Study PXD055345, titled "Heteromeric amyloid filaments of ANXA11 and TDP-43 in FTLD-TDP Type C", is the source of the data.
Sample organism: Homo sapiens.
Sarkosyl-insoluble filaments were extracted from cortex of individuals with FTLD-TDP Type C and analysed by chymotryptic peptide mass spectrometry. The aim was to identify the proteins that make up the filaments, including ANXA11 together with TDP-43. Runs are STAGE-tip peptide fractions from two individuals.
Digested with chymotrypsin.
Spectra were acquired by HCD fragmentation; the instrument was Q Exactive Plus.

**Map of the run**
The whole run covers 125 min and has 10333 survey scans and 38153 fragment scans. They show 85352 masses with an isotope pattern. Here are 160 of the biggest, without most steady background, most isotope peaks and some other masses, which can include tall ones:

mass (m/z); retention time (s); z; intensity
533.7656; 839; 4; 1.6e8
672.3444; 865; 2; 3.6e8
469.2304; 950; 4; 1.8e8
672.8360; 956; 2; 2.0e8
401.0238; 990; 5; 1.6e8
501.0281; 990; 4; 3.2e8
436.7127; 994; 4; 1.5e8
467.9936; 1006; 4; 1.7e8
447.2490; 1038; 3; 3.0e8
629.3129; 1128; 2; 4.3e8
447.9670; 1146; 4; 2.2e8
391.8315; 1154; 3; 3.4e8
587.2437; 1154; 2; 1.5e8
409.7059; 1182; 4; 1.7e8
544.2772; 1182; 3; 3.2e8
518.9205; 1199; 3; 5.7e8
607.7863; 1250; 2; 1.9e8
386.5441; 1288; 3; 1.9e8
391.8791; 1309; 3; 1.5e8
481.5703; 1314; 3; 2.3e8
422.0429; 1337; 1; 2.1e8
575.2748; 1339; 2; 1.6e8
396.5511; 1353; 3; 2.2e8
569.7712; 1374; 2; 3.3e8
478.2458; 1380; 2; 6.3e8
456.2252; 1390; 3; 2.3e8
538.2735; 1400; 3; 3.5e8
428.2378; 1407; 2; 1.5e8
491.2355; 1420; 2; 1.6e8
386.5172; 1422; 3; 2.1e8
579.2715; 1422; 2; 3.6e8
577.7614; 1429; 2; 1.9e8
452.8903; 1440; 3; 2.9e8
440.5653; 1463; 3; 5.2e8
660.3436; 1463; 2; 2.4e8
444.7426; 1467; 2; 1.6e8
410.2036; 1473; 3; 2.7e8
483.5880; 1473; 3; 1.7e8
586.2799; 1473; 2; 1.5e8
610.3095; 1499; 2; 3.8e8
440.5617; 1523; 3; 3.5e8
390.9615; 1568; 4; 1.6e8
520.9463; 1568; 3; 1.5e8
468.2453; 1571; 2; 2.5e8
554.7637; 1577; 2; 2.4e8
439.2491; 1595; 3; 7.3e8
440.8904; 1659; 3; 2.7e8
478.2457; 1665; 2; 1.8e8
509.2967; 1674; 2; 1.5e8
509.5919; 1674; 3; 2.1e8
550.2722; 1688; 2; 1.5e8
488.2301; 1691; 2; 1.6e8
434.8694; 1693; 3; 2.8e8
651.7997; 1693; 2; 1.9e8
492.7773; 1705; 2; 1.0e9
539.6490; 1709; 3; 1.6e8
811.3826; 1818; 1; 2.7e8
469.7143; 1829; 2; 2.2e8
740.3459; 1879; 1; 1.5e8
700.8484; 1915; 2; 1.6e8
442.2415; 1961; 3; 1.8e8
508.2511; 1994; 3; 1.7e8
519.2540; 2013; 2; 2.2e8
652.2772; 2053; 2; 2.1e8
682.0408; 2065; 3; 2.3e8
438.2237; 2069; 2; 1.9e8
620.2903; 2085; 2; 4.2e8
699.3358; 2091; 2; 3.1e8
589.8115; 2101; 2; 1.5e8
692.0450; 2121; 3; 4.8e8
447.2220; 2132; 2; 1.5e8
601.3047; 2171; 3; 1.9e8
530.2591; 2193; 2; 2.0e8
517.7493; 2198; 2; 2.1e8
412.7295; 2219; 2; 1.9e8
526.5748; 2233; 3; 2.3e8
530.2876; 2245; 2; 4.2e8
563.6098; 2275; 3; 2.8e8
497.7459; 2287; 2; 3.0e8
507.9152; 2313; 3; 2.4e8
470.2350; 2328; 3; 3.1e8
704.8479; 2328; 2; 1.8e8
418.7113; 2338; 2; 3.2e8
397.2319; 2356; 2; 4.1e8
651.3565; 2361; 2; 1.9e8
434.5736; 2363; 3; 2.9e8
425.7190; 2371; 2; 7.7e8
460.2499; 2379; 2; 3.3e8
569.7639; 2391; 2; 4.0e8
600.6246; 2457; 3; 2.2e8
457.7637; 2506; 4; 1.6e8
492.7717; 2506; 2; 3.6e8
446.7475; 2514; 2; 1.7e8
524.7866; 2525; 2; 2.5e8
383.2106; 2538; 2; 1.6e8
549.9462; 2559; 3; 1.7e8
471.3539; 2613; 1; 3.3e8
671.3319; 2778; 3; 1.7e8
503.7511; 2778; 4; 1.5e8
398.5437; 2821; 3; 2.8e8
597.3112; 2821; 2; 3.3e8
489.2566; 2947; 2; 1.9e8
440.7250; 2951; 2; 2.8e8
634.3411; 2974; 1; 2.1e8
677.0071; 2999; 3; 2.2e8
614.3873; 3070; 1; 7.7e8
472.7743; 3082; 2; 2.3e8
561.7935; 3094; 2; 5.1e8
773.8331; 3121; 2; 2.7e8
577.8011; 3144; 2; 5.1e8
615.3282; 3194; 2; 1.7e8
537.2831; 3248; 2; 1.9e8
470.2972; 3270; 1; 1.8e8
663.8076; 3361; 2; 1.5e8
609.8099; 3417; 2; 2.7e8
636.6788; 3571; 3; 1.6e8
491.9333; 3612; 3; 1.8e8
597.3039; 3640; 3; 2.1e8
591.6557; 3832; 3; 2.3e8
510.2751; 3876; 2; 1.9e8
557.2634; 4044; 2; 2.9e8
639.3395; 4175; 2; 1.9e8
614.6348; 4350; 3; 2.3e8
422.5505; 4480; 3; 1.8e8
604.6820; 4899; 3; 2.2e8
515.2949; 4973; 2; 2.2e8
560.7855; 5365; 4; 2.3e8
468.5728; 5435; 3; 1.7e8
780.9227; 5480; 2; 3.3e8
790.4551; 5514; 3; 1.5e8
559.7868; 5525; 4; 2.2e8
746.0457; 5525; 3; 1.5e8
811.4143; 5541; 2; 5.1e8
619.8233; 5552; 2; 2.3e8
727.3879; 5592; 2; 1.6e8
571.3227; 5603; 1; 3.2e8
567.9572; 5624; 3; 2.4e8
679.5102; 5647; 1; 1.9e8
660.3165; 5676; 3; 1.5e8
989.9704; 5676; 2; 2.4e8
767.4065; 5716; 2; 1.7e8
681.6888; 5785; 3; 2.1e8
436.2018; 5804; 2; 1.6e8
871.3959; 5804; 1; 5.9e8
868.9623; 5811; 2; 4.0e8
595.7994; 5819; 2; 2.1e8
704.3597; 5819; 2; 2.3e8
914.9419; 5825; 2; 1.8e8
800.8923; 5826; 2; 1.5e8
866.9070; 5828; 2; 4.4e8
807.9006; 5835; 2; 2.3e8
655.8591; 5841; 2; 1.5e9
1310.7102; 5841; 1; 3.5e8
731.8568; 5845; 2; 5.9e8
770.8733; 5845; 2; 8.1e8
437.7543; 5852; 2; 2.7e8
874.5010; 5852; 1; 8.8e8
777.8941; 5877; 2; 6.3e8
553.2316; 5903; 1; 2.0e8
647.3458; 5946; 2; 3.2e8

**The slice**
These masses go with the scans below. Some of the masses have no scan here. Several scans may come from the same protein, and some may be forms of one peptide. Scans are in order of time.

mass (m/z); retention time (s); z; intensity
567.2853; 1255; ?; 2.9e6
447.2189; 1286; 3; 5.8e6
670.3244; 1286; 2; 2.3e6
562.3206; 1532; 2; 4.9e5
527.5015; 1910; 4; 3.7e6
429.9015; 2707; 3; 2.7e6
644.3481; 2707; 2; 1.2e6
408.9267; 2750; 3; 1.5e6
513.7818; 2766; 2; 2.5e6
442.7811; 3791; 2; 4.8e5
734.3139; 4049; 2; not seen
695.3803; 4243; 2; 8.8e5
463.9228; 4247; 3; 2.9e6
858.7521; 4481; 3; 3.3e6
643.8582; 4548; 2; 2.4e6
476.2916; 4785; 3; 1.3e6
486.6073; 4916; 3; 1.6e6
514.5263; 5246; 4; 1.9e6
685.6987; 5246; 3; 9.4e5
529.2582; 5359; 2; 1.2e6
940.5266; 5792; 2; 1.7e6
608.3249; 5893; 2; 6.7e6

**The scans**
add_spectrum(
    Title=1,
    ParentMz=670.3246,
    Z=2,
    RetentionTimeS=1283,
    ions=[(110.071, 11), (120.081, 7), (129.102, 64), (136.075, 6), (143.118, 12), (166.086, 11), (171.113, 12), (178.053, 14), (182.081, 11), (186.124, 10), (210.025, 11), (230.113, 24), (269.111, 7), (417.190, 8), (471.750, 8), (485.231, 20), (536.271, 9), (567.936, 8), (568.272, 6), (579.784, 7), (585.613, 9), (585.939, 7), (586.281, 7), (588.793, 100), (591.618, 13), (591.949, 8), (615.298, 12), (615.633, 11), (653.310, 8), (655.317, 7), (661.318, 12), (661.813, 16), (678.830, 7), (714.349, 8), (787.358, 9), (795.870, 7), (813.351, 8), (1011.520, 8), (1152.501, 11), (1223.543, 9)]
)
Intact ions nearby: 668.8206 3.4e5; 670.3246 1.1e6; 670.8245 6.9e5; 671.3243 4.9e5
Fragment matches: 485.23 y7++, 661.81 precursor-NH3++, 171.11 b2, 661.32 precursor-H2O++, 143.12 a2, 182.08 y1, 1152.50 y9-NH3, 536.27 b9++, 1223.54 y10-NH3, 471.75 b8++, 813.35 y6, 579.78 b10++, 269.11 y2, 136.08 imm Y
Best hit: VAAERC(+57.02)VRESY
Probability: 0.99
Lower-ranked matches: nothing close

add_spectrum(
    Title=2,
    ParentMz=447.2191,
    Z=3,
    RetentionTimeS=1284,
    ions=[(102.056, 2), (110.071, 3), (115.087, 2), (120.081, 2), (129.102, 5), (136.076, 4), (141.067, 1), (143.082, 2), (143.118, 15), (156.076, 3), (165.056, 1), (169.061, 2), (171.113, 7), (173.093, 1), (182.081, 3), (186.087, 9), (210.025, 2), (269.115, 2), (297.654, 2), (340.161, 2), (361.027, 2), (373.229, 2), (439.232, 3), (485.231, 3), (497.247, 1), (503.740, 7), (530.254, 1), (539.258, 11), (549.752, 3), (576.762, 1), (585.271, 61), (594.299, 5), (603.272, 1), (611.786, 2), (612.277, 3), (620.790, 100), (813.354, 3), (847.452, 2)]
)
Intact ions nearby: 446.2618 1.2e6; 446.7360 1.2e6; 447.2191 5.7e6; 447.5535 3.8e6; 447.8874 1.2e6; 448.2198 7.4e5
The same neutral mass as scan 1, at another charge and at about the same time. Recurring here: that scan's b2, y1, y2, y6 and y7++.
Fragment matches: 620.79 y10++, 585.27 y9++, 143.12 a2, 171.11 b2, 136.08 imm Y, 485.23 y7++, 549.75 y8++, 182.08 y1, 612.28 y10-NH3++, 813.35 y6, 611.79 y10-H2O++, 269.12 y2, 102.06 imm E, 143.08 internal-AA, 115.09 internal-AA-CO, 576.76 y9-NH3++
Best hit: VAAERC(+57.02)VRESY
Probability: 0.99
Lower-ranked matches: nothing close

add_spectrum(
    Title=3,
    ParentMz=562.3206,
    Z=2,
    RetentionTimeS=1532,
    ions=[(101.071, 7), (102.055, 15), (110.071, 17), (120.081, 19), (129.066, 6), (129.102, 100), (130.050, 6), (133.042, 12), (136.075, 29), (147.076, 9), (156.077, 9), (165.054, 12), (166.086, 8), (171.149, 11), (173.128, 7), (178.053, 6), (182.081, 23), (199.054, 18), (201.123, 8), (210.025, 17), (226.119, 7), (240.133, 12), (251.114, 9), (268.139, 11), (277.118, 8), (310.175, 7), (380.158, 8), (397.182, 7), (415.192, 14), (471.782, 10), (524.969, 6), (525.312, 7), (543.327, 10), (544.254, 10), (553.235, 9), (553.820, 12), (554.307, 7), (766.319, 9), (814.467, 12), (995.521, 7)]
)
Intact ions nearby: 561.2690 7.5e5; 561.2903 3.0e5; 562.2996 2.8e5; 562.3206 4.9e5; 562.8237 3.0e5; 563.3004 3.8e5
Fragment matches: 136.08 imm Y, 182.08 y1, 102.06 imm E, 814.47 b7, 268.14 y4-NH3++, 471.78 b8++, 310.18 y2, 995.52 y8, 226.12 b2-H2O
Best hit: KDIKSLEKY
Probability: 0.85
Lower-ranked matches: anything else (prob. 0.15)

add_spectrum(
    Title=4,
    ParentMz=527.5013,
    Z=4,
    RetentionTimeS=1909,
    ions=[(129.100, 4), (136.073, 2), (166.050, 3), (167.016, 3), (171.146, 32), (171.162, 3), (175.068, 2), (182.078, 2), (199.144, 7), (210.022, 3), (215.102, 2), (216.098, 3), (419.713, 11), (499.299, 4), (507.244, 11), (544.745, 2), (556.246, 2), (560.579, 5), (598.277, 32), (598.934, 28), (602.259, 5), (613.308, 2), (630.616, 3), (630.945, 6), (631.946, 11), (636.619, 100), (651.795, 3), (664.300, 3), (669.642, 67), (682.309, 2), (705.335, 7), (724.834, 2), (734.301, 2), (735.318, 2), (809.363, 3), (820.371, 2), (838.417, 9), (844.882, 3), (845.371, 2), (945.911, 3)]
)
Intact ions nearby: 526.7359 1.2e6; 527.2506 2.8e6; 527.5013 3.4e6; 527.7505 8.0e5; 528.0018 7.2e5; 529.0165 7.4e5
Fragment matches: 636.62 y15+++, 669.64 y16+++, 598.28 y14+++, 507.24 y11+++, 705.34 y5, 199.14 b2, 809.36 y12-NH3++, 945.91 y15-NH3++, 844.88 y13-NH3++, 845.37 b14++, 215.10 internal-VD, 682.31 y10++
Best hit: VVDSADRQRMQDC(+57.02)QREL picked at isotope +1
Probability: 0.99
Lower-ranked matches: nothing close

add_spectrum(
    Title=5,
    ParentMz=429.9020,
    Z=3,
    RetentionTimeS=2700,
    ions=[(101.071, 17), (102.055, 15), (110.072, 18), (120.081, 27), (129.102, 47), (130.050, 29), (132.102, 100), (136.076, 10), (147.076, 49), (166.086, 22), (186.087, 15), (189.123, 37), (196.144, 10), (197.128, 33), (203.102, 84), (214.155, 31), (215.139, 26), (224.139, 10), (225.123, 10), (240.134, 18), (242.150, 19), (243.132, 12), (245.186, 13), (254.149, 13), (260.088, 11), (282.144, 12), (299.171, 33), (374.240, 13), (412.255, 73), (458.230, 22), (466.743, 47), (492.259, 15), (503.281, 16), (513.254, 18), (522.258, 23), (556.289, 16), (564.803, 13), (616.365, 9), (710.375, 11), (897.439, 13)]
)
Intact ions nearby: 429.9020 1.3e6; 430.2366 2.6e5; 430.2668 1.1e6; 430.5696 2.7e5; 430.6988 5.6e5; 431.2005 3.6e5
Fragment matches: 132.10 y1, 522.26 b9++, 458.23 b8++, 513.25 b9-H2O++, 101.07 imm Q, 102.06 a1, 897.44 b8-H2O, 245.19 y2, 260.09 internal-SGD
Best hit: EREKISGDQLL
Probability: 0.85
Lower-ranked matches: anything else (prob. 0.15)

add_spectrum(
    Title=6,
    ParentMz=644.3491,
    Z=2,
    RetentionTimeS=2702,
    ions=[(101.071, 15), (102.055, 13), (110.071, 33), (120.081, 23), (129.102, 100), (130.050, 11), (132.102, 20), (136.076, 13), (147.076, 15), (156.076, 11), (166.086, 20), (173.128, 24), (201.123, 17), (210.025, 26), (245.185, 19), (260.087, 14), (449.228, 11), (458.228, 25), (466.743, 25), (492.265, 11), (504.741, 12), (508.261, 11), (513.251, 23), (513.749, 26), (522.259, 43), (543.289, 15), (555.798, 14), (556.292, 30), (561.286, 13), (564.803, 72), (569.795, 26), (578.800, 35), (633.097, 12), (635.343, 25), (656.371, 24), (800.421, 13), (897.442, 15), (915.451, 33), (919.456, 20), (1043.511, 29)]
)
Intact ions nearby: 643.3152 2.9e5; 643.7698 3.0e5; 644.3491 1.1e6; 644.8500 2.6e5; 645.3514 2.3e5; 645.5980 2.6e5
The same neutral mass as scan 5, at another charge and at about the same time. Shared peaks include scan 5's b8++, b9++, y1 and y2.
Fragment matches: 522.26 b9++, 578.80 b10++, 915.45 b8, 1043.51 b9, 513.75 b9-NH3++, 569.80 b10-H2O++, 635.34 precursor-H2O++, 458.23 b8++, 656.37 b5, 173.13 internal-IS-CO, 513.25 b9-H2O++, 132.10 y1, 245.19 y2, 201.12 internal-IS, 543.29 b4, 101.07 imm Q, 897.44 b8-H2O, 260.09 internal-SGD, 102.06 a1, 800.42 b7, 449.23 b8-H2O++
Best hit: EREKISGDQLL
Probability: 0.99
Lower-ranked matches: nothing close

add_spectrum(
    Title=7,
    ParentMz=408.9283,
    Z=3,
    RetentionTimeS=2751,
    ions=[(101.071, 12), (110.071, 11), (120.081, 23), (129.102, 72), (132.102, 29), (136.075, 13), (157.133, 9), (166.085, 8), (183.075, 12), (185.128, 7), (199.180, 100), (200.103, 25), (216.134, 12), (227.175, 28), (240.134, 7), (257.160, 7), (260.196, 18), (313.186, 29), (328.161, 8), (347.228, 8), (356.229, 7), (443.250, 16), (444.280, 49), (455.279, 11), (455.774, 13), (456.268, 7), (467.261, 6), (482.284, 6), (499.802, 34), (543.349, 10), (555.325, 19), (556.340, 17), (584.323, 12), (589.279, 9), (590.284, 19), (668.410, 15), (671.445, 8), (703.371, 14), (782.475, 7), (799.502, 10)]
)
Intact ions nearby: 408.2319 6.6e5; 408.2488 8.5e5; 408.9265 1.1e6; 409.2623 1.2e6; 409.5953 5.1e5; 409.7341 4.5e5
Fragment matches: 199.18 a2, 444.28 y4, 499.80 y9++, 132.10 y1, 313.19 internal-LAQ, 227.18 b2, 200.10 internal-AQ, 260.20 y2, 556.34 y10++, 455.77 y8-NH3++, 101.07 imm Q, 216.13 internal-SK, 455.28 y8-H2O++, 543.35 y5, 799.50 y7, 157.13 internal-LA-CO, 328.16 internal-AQQ, 347.23 y3, 671.45 y6, 782.48 y7-NH3, 356.23 internal-QKV, 185.13 internal-LA, 257.16 internal-QK
Best hit: LLAQQKVPSKL
Probability: 0.99
Lower-ranked matches: nothing close

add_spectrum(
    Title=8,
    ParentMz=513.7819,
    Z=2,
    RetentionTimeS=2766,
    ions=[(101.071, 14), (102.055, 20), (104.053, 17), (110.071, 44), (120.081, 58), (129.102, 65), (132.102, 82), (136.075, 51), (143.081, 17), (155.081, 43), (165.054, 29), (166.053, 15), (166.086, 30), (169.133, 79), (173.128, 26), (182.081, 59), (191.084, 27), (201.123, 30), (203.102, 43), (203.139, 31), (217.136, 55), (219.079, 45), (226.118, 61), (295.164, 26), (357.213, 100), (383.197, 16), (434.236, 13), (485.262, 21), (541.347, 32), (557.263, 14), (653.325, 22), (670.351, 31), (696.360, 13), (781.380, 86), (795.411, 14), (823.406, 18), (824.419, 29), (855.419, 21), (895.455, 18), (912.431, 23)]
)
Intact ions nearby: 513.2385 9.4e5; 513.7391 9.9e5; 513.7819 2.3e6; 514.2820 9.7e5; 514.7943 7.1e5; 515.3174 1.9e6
Fragment matches: 357.21 y4, 132.10 y1, 226.12 internal-PGA, 670.35 b6, 203.14 y2, 824.42 b8, 653.33 b6-NH3, 895.46 b9, 101.07 imm Q, 557.26 b5, 696.36 y7-NH3
Best hit: ANKQDLPGAL
Probability: 0.90
Lower-ranked matches: nothing close

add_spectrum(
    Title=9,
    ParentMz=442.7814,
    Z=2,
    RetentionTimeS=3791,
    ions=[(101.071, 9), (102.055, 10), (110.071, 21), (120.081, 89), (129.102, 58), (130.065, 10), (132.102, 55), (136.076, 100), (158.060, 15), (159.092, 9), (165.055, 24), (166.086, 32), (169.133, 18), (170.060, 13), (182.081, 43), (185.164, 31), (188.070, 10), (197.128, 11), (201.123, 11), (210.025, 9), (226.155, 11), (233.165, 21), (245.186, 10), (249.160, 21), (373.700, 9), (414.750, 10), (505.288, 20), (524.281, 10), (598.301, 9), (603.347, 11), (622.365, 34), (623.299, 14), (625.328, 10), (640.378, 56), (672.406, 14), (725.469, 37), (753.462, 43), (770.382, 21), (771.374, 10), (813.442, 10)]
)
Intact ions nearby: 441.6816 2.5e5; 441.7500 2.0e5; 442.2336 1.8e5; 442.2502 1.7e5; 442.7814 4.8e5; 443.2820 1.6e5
Fragment matches: 640.38 b6, 132.10 y1, 753.46 b7, 725.47 a7, 622.37 b6-H2O, 185.16 a2, 672.41 y6, 245.19 y2
Best hit: VIRSPSLL
Probability: 0.65
Lower-ranked matches: anything else (prob. 0.35)

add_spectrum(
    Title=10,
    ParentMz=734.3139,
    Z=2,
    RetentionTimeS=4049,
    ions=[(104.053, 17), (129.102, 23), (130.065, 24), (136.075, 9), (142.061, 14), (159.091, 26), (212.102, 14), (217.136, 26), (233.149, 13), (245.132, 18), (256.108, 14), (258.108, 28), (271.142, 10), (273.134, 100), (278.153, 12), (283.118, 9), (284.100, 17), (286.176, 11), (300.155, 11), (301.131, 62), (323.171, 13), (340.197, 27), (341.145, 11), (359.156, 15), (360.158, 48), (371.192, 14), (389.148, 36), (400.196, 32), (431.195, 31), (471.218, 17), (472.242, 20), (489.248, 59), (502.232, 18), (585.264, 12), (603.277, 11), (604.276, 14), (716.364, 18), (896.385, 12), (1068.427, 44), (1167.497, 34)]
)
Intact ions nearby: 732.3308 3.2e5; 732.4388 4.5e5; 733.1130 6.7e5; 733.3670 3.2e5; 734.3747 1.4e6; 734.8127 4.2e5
Fragment matches: 273.13 a2, 301.13 b2, 489.25 y4, 1068.43 y9, 1167.50 y10, 400.20 b3, 340.20 internal-PNK, 159.09 imm W, 284.10 b2-NH3, 104.05 imm M, 604.28 y5, 212.10 internal-PN, 896.39 y7, 278.15 y2, 283.12 b2-H2O, 136.08 imm Y
Best hit: NWVGDYEDPNKM
Probability: 0.99
Lower-ranked matches: nothing close

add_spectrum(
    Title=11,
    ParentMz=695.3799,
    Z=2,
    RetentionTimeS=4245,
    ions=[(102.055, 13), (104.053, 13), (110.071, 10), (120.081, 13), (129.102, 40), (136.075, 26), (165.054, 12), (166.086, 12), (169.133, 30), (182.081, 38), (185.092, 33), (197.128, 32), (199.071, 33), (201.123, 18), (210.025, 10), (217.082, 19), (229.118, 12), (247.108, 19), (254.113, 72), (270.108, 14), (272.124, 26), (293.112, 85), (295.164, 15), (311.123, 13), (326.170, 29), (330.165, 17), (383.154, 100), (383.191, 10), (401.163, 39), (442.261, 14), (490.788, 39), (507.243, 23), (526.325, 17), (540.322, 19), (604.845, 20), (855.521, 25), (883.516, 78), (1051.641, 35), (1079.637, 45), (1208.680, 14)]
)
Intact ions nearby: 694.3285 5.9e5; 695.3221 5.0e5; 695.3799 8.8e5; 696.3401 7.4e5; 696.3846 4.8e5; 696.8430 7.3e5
Fragment matches: 293.11 y2-H2O, 883.52 b8, 1079.64 b10, 490.79 b9++, 182.08 y1, 1051.64 a10, 326.17 internal-PVE, 136.08 imm Y, 855.52 a8, 507.24 y4, 604.85 b11++, 540.32 b10++, 1208.68 b11, 442.26 b8++, 311.12 y2, 104.05 imm M, 102.06 imm E
Best hit: GKLRPISMPVEY
Probability: 0.90
Lower-ranked matches: nothing close

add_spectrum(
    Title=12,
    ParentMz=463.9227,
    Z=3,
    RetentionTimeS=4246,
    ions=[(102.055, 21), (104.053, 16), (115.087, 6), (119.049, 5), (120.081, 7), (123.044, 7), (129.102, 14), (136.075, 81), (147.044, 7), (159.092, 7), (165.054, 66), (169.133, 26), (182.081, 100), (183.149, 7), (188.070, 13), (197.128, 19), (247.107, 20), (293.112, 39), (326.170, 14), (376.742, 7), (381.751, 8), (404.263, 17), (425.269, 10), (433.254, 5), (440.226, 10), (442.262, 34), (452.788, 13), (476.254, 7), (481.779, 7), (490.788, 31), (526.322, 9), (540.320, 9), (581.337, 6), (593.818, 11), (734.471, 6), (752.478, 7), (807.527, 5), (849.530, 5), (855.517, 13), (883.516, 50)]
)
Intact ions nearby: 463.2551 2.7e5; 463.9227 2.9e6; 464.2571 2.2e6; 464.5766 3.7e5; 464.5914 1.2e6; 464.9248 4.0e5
The same neutral mass as scan 11, in a different charge state and at about the same time. Recurring here: scan 11's b8, b8++, b9++, b10++ and y1.
Fragment matches: 182.08 y1, 136.08 imm Y, 883.52 b8, 293.11 y2-H2O, 442.26 b8++, 490.79 b9++, 169.13 internal-PV-CO, 102.06 imm E, 197.13 internal-PV, 104.05 imm M, 326.17 internal-PVE, 855.52 a8, 593.82 y10-H2O++, 540.32 b10++, 481.78 b9-H2O++, 376.74 b7++, 752.48 b7, 734.47 b7-H2O, 433.25 b8-H2O++
Best hit: GKLRPISMPVEY
Probability: 0.90
Lower-ranked matches: nothing close

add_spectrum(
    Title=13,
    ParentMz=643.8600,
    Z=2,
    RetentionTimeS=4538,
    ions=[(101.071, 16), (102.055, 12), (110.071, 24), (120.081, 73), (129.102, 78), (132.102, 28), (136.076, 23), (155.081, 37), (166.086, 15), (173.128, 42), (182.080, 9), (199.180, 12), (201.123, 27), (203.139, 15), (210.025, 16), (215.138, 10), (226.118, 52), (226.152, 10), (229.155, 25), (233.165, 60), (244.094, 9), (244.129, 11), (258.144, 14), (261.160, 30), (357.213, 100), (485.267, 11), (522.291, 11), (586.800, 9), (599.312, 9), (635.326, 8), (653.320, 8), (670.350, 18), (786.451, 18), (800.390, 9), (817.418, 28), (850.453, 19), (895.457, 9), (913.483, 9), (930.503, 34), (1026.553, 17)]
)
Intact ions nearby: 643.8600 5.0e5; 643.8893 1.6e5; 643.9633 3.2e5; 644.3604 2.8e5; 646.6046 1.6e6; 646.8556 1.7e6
Compared with scan 8, the neutral mass is about 260.16 Da heavier. Recurring here: that scan's y1, y2 and y4. Shifted by that mass: that scan's b5 to 817.42 (b7 here), b6 to 930.50 (b8 here).
Fragment matches: 357.21 y4, 120.08 imm F, 233.17 a2, 226.12 internal-PGA, 155.08 internal-PG, 930.50 b8, 261.16 b2, 817.42 b7, 132.10 y1, 1026.55 y10, 101.07 imm Q, 203.14 y2, 485.27 internal-KQDL, 244.09 internal-QD, 913.48 b8-NH3, 800.39 b7-NH3
Best hit: IFANKQDLPGAL
Probability: 0.90
Lower-ranked matches: nothing close

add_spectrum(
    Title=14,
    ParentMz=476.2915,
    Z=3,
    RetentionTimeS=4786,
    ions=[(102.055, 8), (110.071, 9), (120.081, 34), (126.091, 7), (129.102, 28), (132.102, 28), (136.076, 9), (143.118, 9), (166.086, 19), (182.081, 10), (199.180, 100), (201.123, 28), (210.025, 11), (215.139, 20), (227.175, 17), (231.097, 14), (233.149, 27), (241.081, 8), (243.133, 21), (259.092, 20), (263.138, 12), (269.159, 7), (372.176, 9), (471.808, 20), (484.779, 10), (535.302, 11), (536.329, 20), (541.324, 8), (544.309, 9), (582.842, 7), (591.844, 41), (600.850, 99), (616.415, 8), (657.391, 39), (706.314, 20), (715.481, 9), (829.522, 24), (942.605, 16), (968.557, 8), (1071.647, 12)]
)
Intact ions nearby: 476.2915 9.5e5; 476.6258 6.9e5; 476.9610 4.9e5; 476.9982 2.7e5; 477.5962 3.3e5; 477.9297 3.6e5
Fragment matches: 199.18 a2, 600.85 y10++, 591.84 y10-H2O++, 657.39 y11++, 201.12 internal-VT, 132.10 y1, 233.15 y2, 829.52 y7, 243.13 internal-IE, 536.33 y9++, 471.81 y8++, 259.09 internal-EE, 215.14 y2-H2O, 227.18 b2, 942.61 y8, 231.10 internal-EE-CO, 1071.65 y9, 372.18 internal-IEE, 715.48 y6, 616.42 y5, 102.06 imm E, 241.08 internal-EE-H2O
Best hit: IIEELNVRKVTL
Probability: 0.99
Lower-ranked matches: nothing close

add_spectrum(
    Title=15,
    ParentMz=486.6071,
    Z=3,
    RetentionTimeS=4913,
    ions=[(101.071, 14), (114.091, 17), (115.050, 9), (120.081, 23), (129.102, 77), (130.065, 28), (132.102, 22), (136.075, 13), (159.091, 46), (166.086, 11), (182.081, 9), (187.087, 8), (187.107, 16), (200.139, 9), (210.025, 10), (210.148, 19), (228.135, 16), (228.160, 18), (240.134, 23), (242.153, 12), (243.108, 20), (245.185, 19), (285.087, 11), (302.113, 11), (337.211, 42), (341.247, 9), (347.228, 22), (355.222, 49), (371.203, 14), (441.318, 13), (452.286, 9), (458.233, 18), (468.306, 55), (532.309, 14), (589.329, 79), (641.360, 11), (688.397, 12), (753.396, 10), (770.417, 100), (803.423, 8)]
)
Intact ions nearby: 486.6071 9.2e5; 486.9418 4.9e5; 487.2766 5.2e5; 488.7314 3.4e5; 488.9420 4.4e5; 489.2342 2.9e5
Fragment matches: 770.42 b6, 589.33 y6, 159.09 imm W, 132.10 y1, 347.23 y3, 243.11 internal-GGQ, 114.09 y1-H2O, 371.20 internal-GGQK, 101.07 imm Q, 532.31 y5, 688.40 y7, 753.40 b6-NH3, 452.29 b4-NH3, 803.42 y8
Best hit: KLNIWDVGGQKSL
Probability: 0.99
Lower-ranked matches: nothing close

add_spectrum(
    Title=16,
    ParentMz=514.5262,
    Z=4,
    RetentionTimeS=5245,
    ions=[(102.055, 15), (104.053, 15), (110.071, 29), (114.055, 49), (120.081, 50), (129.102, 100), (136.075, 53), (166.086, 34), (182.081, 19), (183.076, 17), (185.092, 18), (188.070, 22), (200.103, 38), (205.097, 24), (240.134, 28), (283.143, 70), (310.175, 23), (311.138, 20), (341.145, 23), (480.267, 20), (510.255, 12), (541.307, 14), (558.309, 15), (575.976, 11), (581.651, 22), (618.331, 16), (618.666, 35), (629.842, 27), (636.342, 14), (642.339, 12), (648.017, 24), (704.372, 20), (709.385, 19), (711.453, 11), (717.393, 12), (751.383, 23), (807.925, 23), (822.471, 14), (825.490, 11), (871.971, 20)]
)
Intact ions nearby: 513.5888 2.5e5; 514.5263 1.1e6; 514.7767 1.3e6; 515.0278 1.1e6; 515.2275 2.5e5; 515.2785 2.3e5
Fragment matches: 136.08 imm Y, 114.06 b1, 110.07 imm H, 629.84 y11++, 648.02 y17+++, 751.38 y13++, 807.93 y14++, 310.18 y2, 581.65 y15+++, 871.97 y15++, 480.27 y8++, 709.39 y6, 182.08 y1, 185.09 b2, 102.06 imm E, 822.47 y7, 510.26 y4
Best hit: (+42.01)-AAQKINEGLEHLAKAEKY
Probability: 0.99
Lower-ranked matches: nothing close

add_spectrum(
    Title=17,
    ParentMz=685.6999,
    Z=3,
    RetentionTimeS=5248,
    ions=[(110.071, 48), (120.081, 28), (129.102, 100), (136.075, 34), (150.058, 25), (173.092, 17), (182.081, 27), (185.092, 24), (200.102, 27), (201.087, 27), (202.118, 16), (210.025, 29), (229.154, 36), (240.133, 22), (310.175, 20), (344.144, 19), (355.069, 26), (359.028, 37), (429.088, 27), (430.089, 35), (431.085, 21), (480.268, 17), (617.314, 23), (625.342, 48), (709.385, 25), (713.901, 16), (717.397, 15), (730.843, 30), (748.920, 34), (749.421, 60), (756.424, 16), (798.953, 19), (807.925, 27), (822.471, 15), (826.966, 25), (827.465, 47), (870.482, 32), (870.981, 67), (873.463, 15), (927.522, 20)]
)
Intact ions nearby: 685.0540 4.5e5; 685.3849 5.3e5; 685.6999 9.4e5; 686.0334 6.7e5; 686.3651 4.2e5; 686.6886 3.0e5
Same neutral mass as scan 16, at another charge and at about the same time. Shared peaks include scan 16's b2, y1, y2, y6, y7, y8++ and y14++.
Fragment matches: 110.07 imm H, 136.08 imm Y, 182.08 y1, 807.93 y14++, 709.39 y6, 185.09 b2, 617.31 b11++, 310.18 y2, 480.27 y8++, 873.46 b16++, 822.47 y7
Best hit: (+42.01)-AAQKINEGLEHLAKAEKY
Probability: 0.90
Lower-ranked matches: nothing close

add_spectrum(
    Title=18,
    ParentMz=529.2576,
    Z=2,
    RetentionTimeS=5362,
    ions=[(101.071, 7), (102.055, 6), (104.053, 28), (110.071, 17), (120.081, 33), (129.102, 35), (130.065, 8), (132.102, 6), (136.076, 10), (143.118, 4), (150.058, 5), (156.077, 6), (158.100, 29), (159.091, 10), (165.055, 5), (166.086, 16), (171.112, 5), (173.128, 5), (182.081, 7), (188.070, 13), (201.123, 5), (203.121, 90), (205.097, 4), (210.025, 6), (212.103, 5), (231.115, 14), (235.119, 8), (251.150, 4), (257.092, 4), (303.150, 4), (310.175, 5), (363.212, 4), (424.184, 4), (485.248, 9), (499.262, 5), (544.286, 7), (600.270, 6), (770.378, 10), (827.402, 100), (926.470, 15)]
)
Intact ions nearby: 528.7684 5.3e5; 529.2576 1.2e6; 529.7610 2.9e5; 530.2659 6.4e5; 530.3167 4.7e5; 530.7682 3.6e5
Fragment matches: 827.40 y7, 203.12 a2, 120.08 imm F, 104.05 imm M, 166.09 y1, 926.47 y8, 231.12 b2, 770.38 y6, 136.08 imm Y, 485.25 y3, 600.27 y4, 171.11 internal-GL, 143.12 internal-GL-CO
Best hit: MVGGLDRYF
Probability: 0.99
Lower-ranked matches: nothing close

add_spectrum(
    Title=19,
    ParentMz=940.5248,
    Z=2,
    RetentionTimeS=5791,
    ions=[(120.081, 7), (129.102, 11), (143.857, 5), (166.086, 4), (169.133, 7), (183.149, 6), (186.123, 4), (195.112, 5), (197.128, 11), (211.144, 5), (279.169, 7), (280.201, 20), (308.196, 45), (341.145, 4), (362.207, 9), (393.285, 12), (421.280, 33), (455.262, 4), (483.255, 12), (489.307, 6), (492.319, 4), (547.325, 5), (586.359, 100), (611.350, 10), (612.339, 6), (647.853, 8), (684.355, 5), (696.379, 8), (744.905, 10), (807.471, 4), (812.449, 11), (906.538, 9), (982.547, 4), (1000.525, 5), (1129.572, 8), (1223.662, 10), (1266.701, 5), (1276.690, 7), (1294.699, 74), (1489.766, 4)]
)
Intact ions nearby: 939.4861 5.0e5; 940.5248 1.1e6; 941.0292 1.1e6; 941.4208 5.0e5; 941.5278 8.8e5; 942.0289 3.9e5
Fragment matches: 586.36 y5, 1294.70 b13, 308.20 internal-PPI, 421.28 internal-PPII, 483.26 b5, 197.13 internal-PV, 1223.66 b12, 744.91 b15++, 611.35 b6, 906.54 b9, 647.85 b13++, 696.38 b14++, 279.17 y2, 169.13 internal-PV-CO, 1276.69 b13-H2O, 120.08 imm F, 489.31 y4, 183.15 internal-PI-CO, 612.34 b12++, 211.14 internal-PI, 1266.70 a13, 195.11 internal-PP, 455.26 a5, 166.09 y1, 807.47 b8
Best hit: SPQGLKPVVSTEAPPIIF
Probability: 0.99
Lower-ranked matches: nothing close

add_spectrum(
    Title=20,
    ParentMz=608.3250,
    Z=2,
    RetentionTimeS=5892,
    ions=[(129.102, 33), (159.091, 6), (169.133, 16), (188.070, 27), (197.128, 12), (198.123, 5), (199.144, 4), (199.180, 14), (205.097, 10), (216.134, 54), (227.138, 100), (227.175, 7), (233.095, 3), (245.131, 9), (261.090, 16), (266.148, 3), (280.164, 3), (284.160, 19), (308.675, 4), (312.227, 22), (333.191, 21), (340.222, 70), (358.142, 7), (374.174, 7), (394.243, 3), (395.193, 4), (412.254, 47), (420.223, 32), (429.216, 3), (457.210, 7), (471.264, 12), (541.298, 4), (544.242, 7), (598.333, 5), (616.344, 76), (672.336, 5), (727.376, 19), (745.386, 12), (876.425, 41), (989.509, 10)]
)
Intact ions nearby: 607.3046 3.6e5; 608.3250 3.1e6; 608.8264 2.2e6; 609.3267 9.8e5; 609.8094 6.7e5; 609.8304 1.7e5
Fragment matches: 227.14 b2, 616.34 y5, 340.22 b3, 216.13 internal-SK, 412.25 internal-PVSK, 876.43 y7, 420.22 y3, 312.23 a3, 333.19 y2, 284.16 internal-PVS, 727.38 y6-H2O, 169.13 internal-PV-CO, 261.09 internal-ME, 199.18 internal-LI-CO, 197.13 internal-PV, 745.39 y6, 471.26 b4, 989.51 y8, 205.10 y1, 245.13 internal-IM, 358.14 internal-MEP, 457.21 internal-MEPV, 227.18 internal-LI, 374.17 internal-IME, 159.09 imm W, 198.12 internal-SK-H2O, 598.33 y5-H2O, 199.14 a2, 308.68 y5++, 266.15 internal-PVS-H2O, 233.10 internal-ME-CO
Best hit: (+42.01)-ALIMEPVSKW
Probability: 0.99
Lower-ranked matches: nothing close

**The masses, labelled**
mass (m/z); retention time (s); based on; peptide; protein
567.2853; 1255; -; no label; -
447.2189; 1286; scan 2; VAAERC(+57.02)VRESY; NAPG
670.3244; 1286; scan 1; VAAERC(+57.02)VRESY; NAPG
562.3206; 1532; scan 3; KDIKSLEKY; IARS1
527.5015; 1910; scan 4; VVDSADRQRMQDC(+57.02)QREL picked at isotope +1; ARL2
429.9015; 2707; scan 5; EREKISGDQLL; CNKSR2
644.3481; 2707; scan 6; EREKISGDQLL; CNKSR2
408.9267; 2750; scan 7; LLAQQKVPSKL; MYBBP1A
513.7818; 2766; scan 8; ANKQDLPGAL; ARL2
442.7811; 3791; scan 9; VIRSPSLL (uncertain); MYBBP1A, if the peptide is right
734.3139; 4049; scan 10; NWVGDYEDPNKM; CNKSR2
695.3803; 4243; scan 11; GKLRPISMPVEY; CNKSR2
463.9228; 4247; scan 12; GKLRPISMPVEY; CNKSR2
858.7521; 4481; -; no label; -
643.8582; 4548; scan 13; IFANKQDLPGAL; ARL2
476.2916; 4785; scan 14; IIEELNVRKVTL; IARS1
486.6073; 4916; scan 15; KLNIWDVGGQKSL; ARL2
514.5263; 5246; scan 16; (+42.01)-AAQKINEGLEHLAKAEKY; NAPG
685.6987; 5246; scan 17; (+42.01)-AAQKINEGLEHLAKAEKY; NAPG
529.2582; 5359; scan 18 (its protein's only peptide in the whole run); MVGGLDRYF; DARS2 (rests on one peptide)
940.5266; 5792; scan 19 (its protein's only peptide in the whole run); SPQGLKPVVSTEAPPIIF; COX7A2L (rests on one peptide)
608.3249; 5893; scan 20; (+42.01)-ALIMEPVSKW; CNKSR2

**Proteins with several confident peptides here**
- Scans 1, 2, 16 and 17: 2 peptides of Gamma-soluble NSF attachment protein (NAPG, Q99747). These scans cover residues 2-19 and 211-221 of its 312 residues.
- Scans 3 and 14: 2 peptides of Isoleucine--tRNA ligase, cytoplasmic (IARS1, P41252). These scans cover residues 861-881 of its 1262 residues.
- Scans 4, 8, 13 and 15: 4 peptides of ADP-ribosylation factor-like protein 2 (ARL2, P36404). These scans cover residues 61-73, 90-106 and 122-133 of its 184 residues.
- Scans 5, 6, 10, 11, 12 and 20: 4 peptides of Connector enhancer of kinase suppressor of ras 2 (CNKSR2, Q8WXI2). These scans cover residues 2-11, 35-45 and 435-458 of its 1034 residues.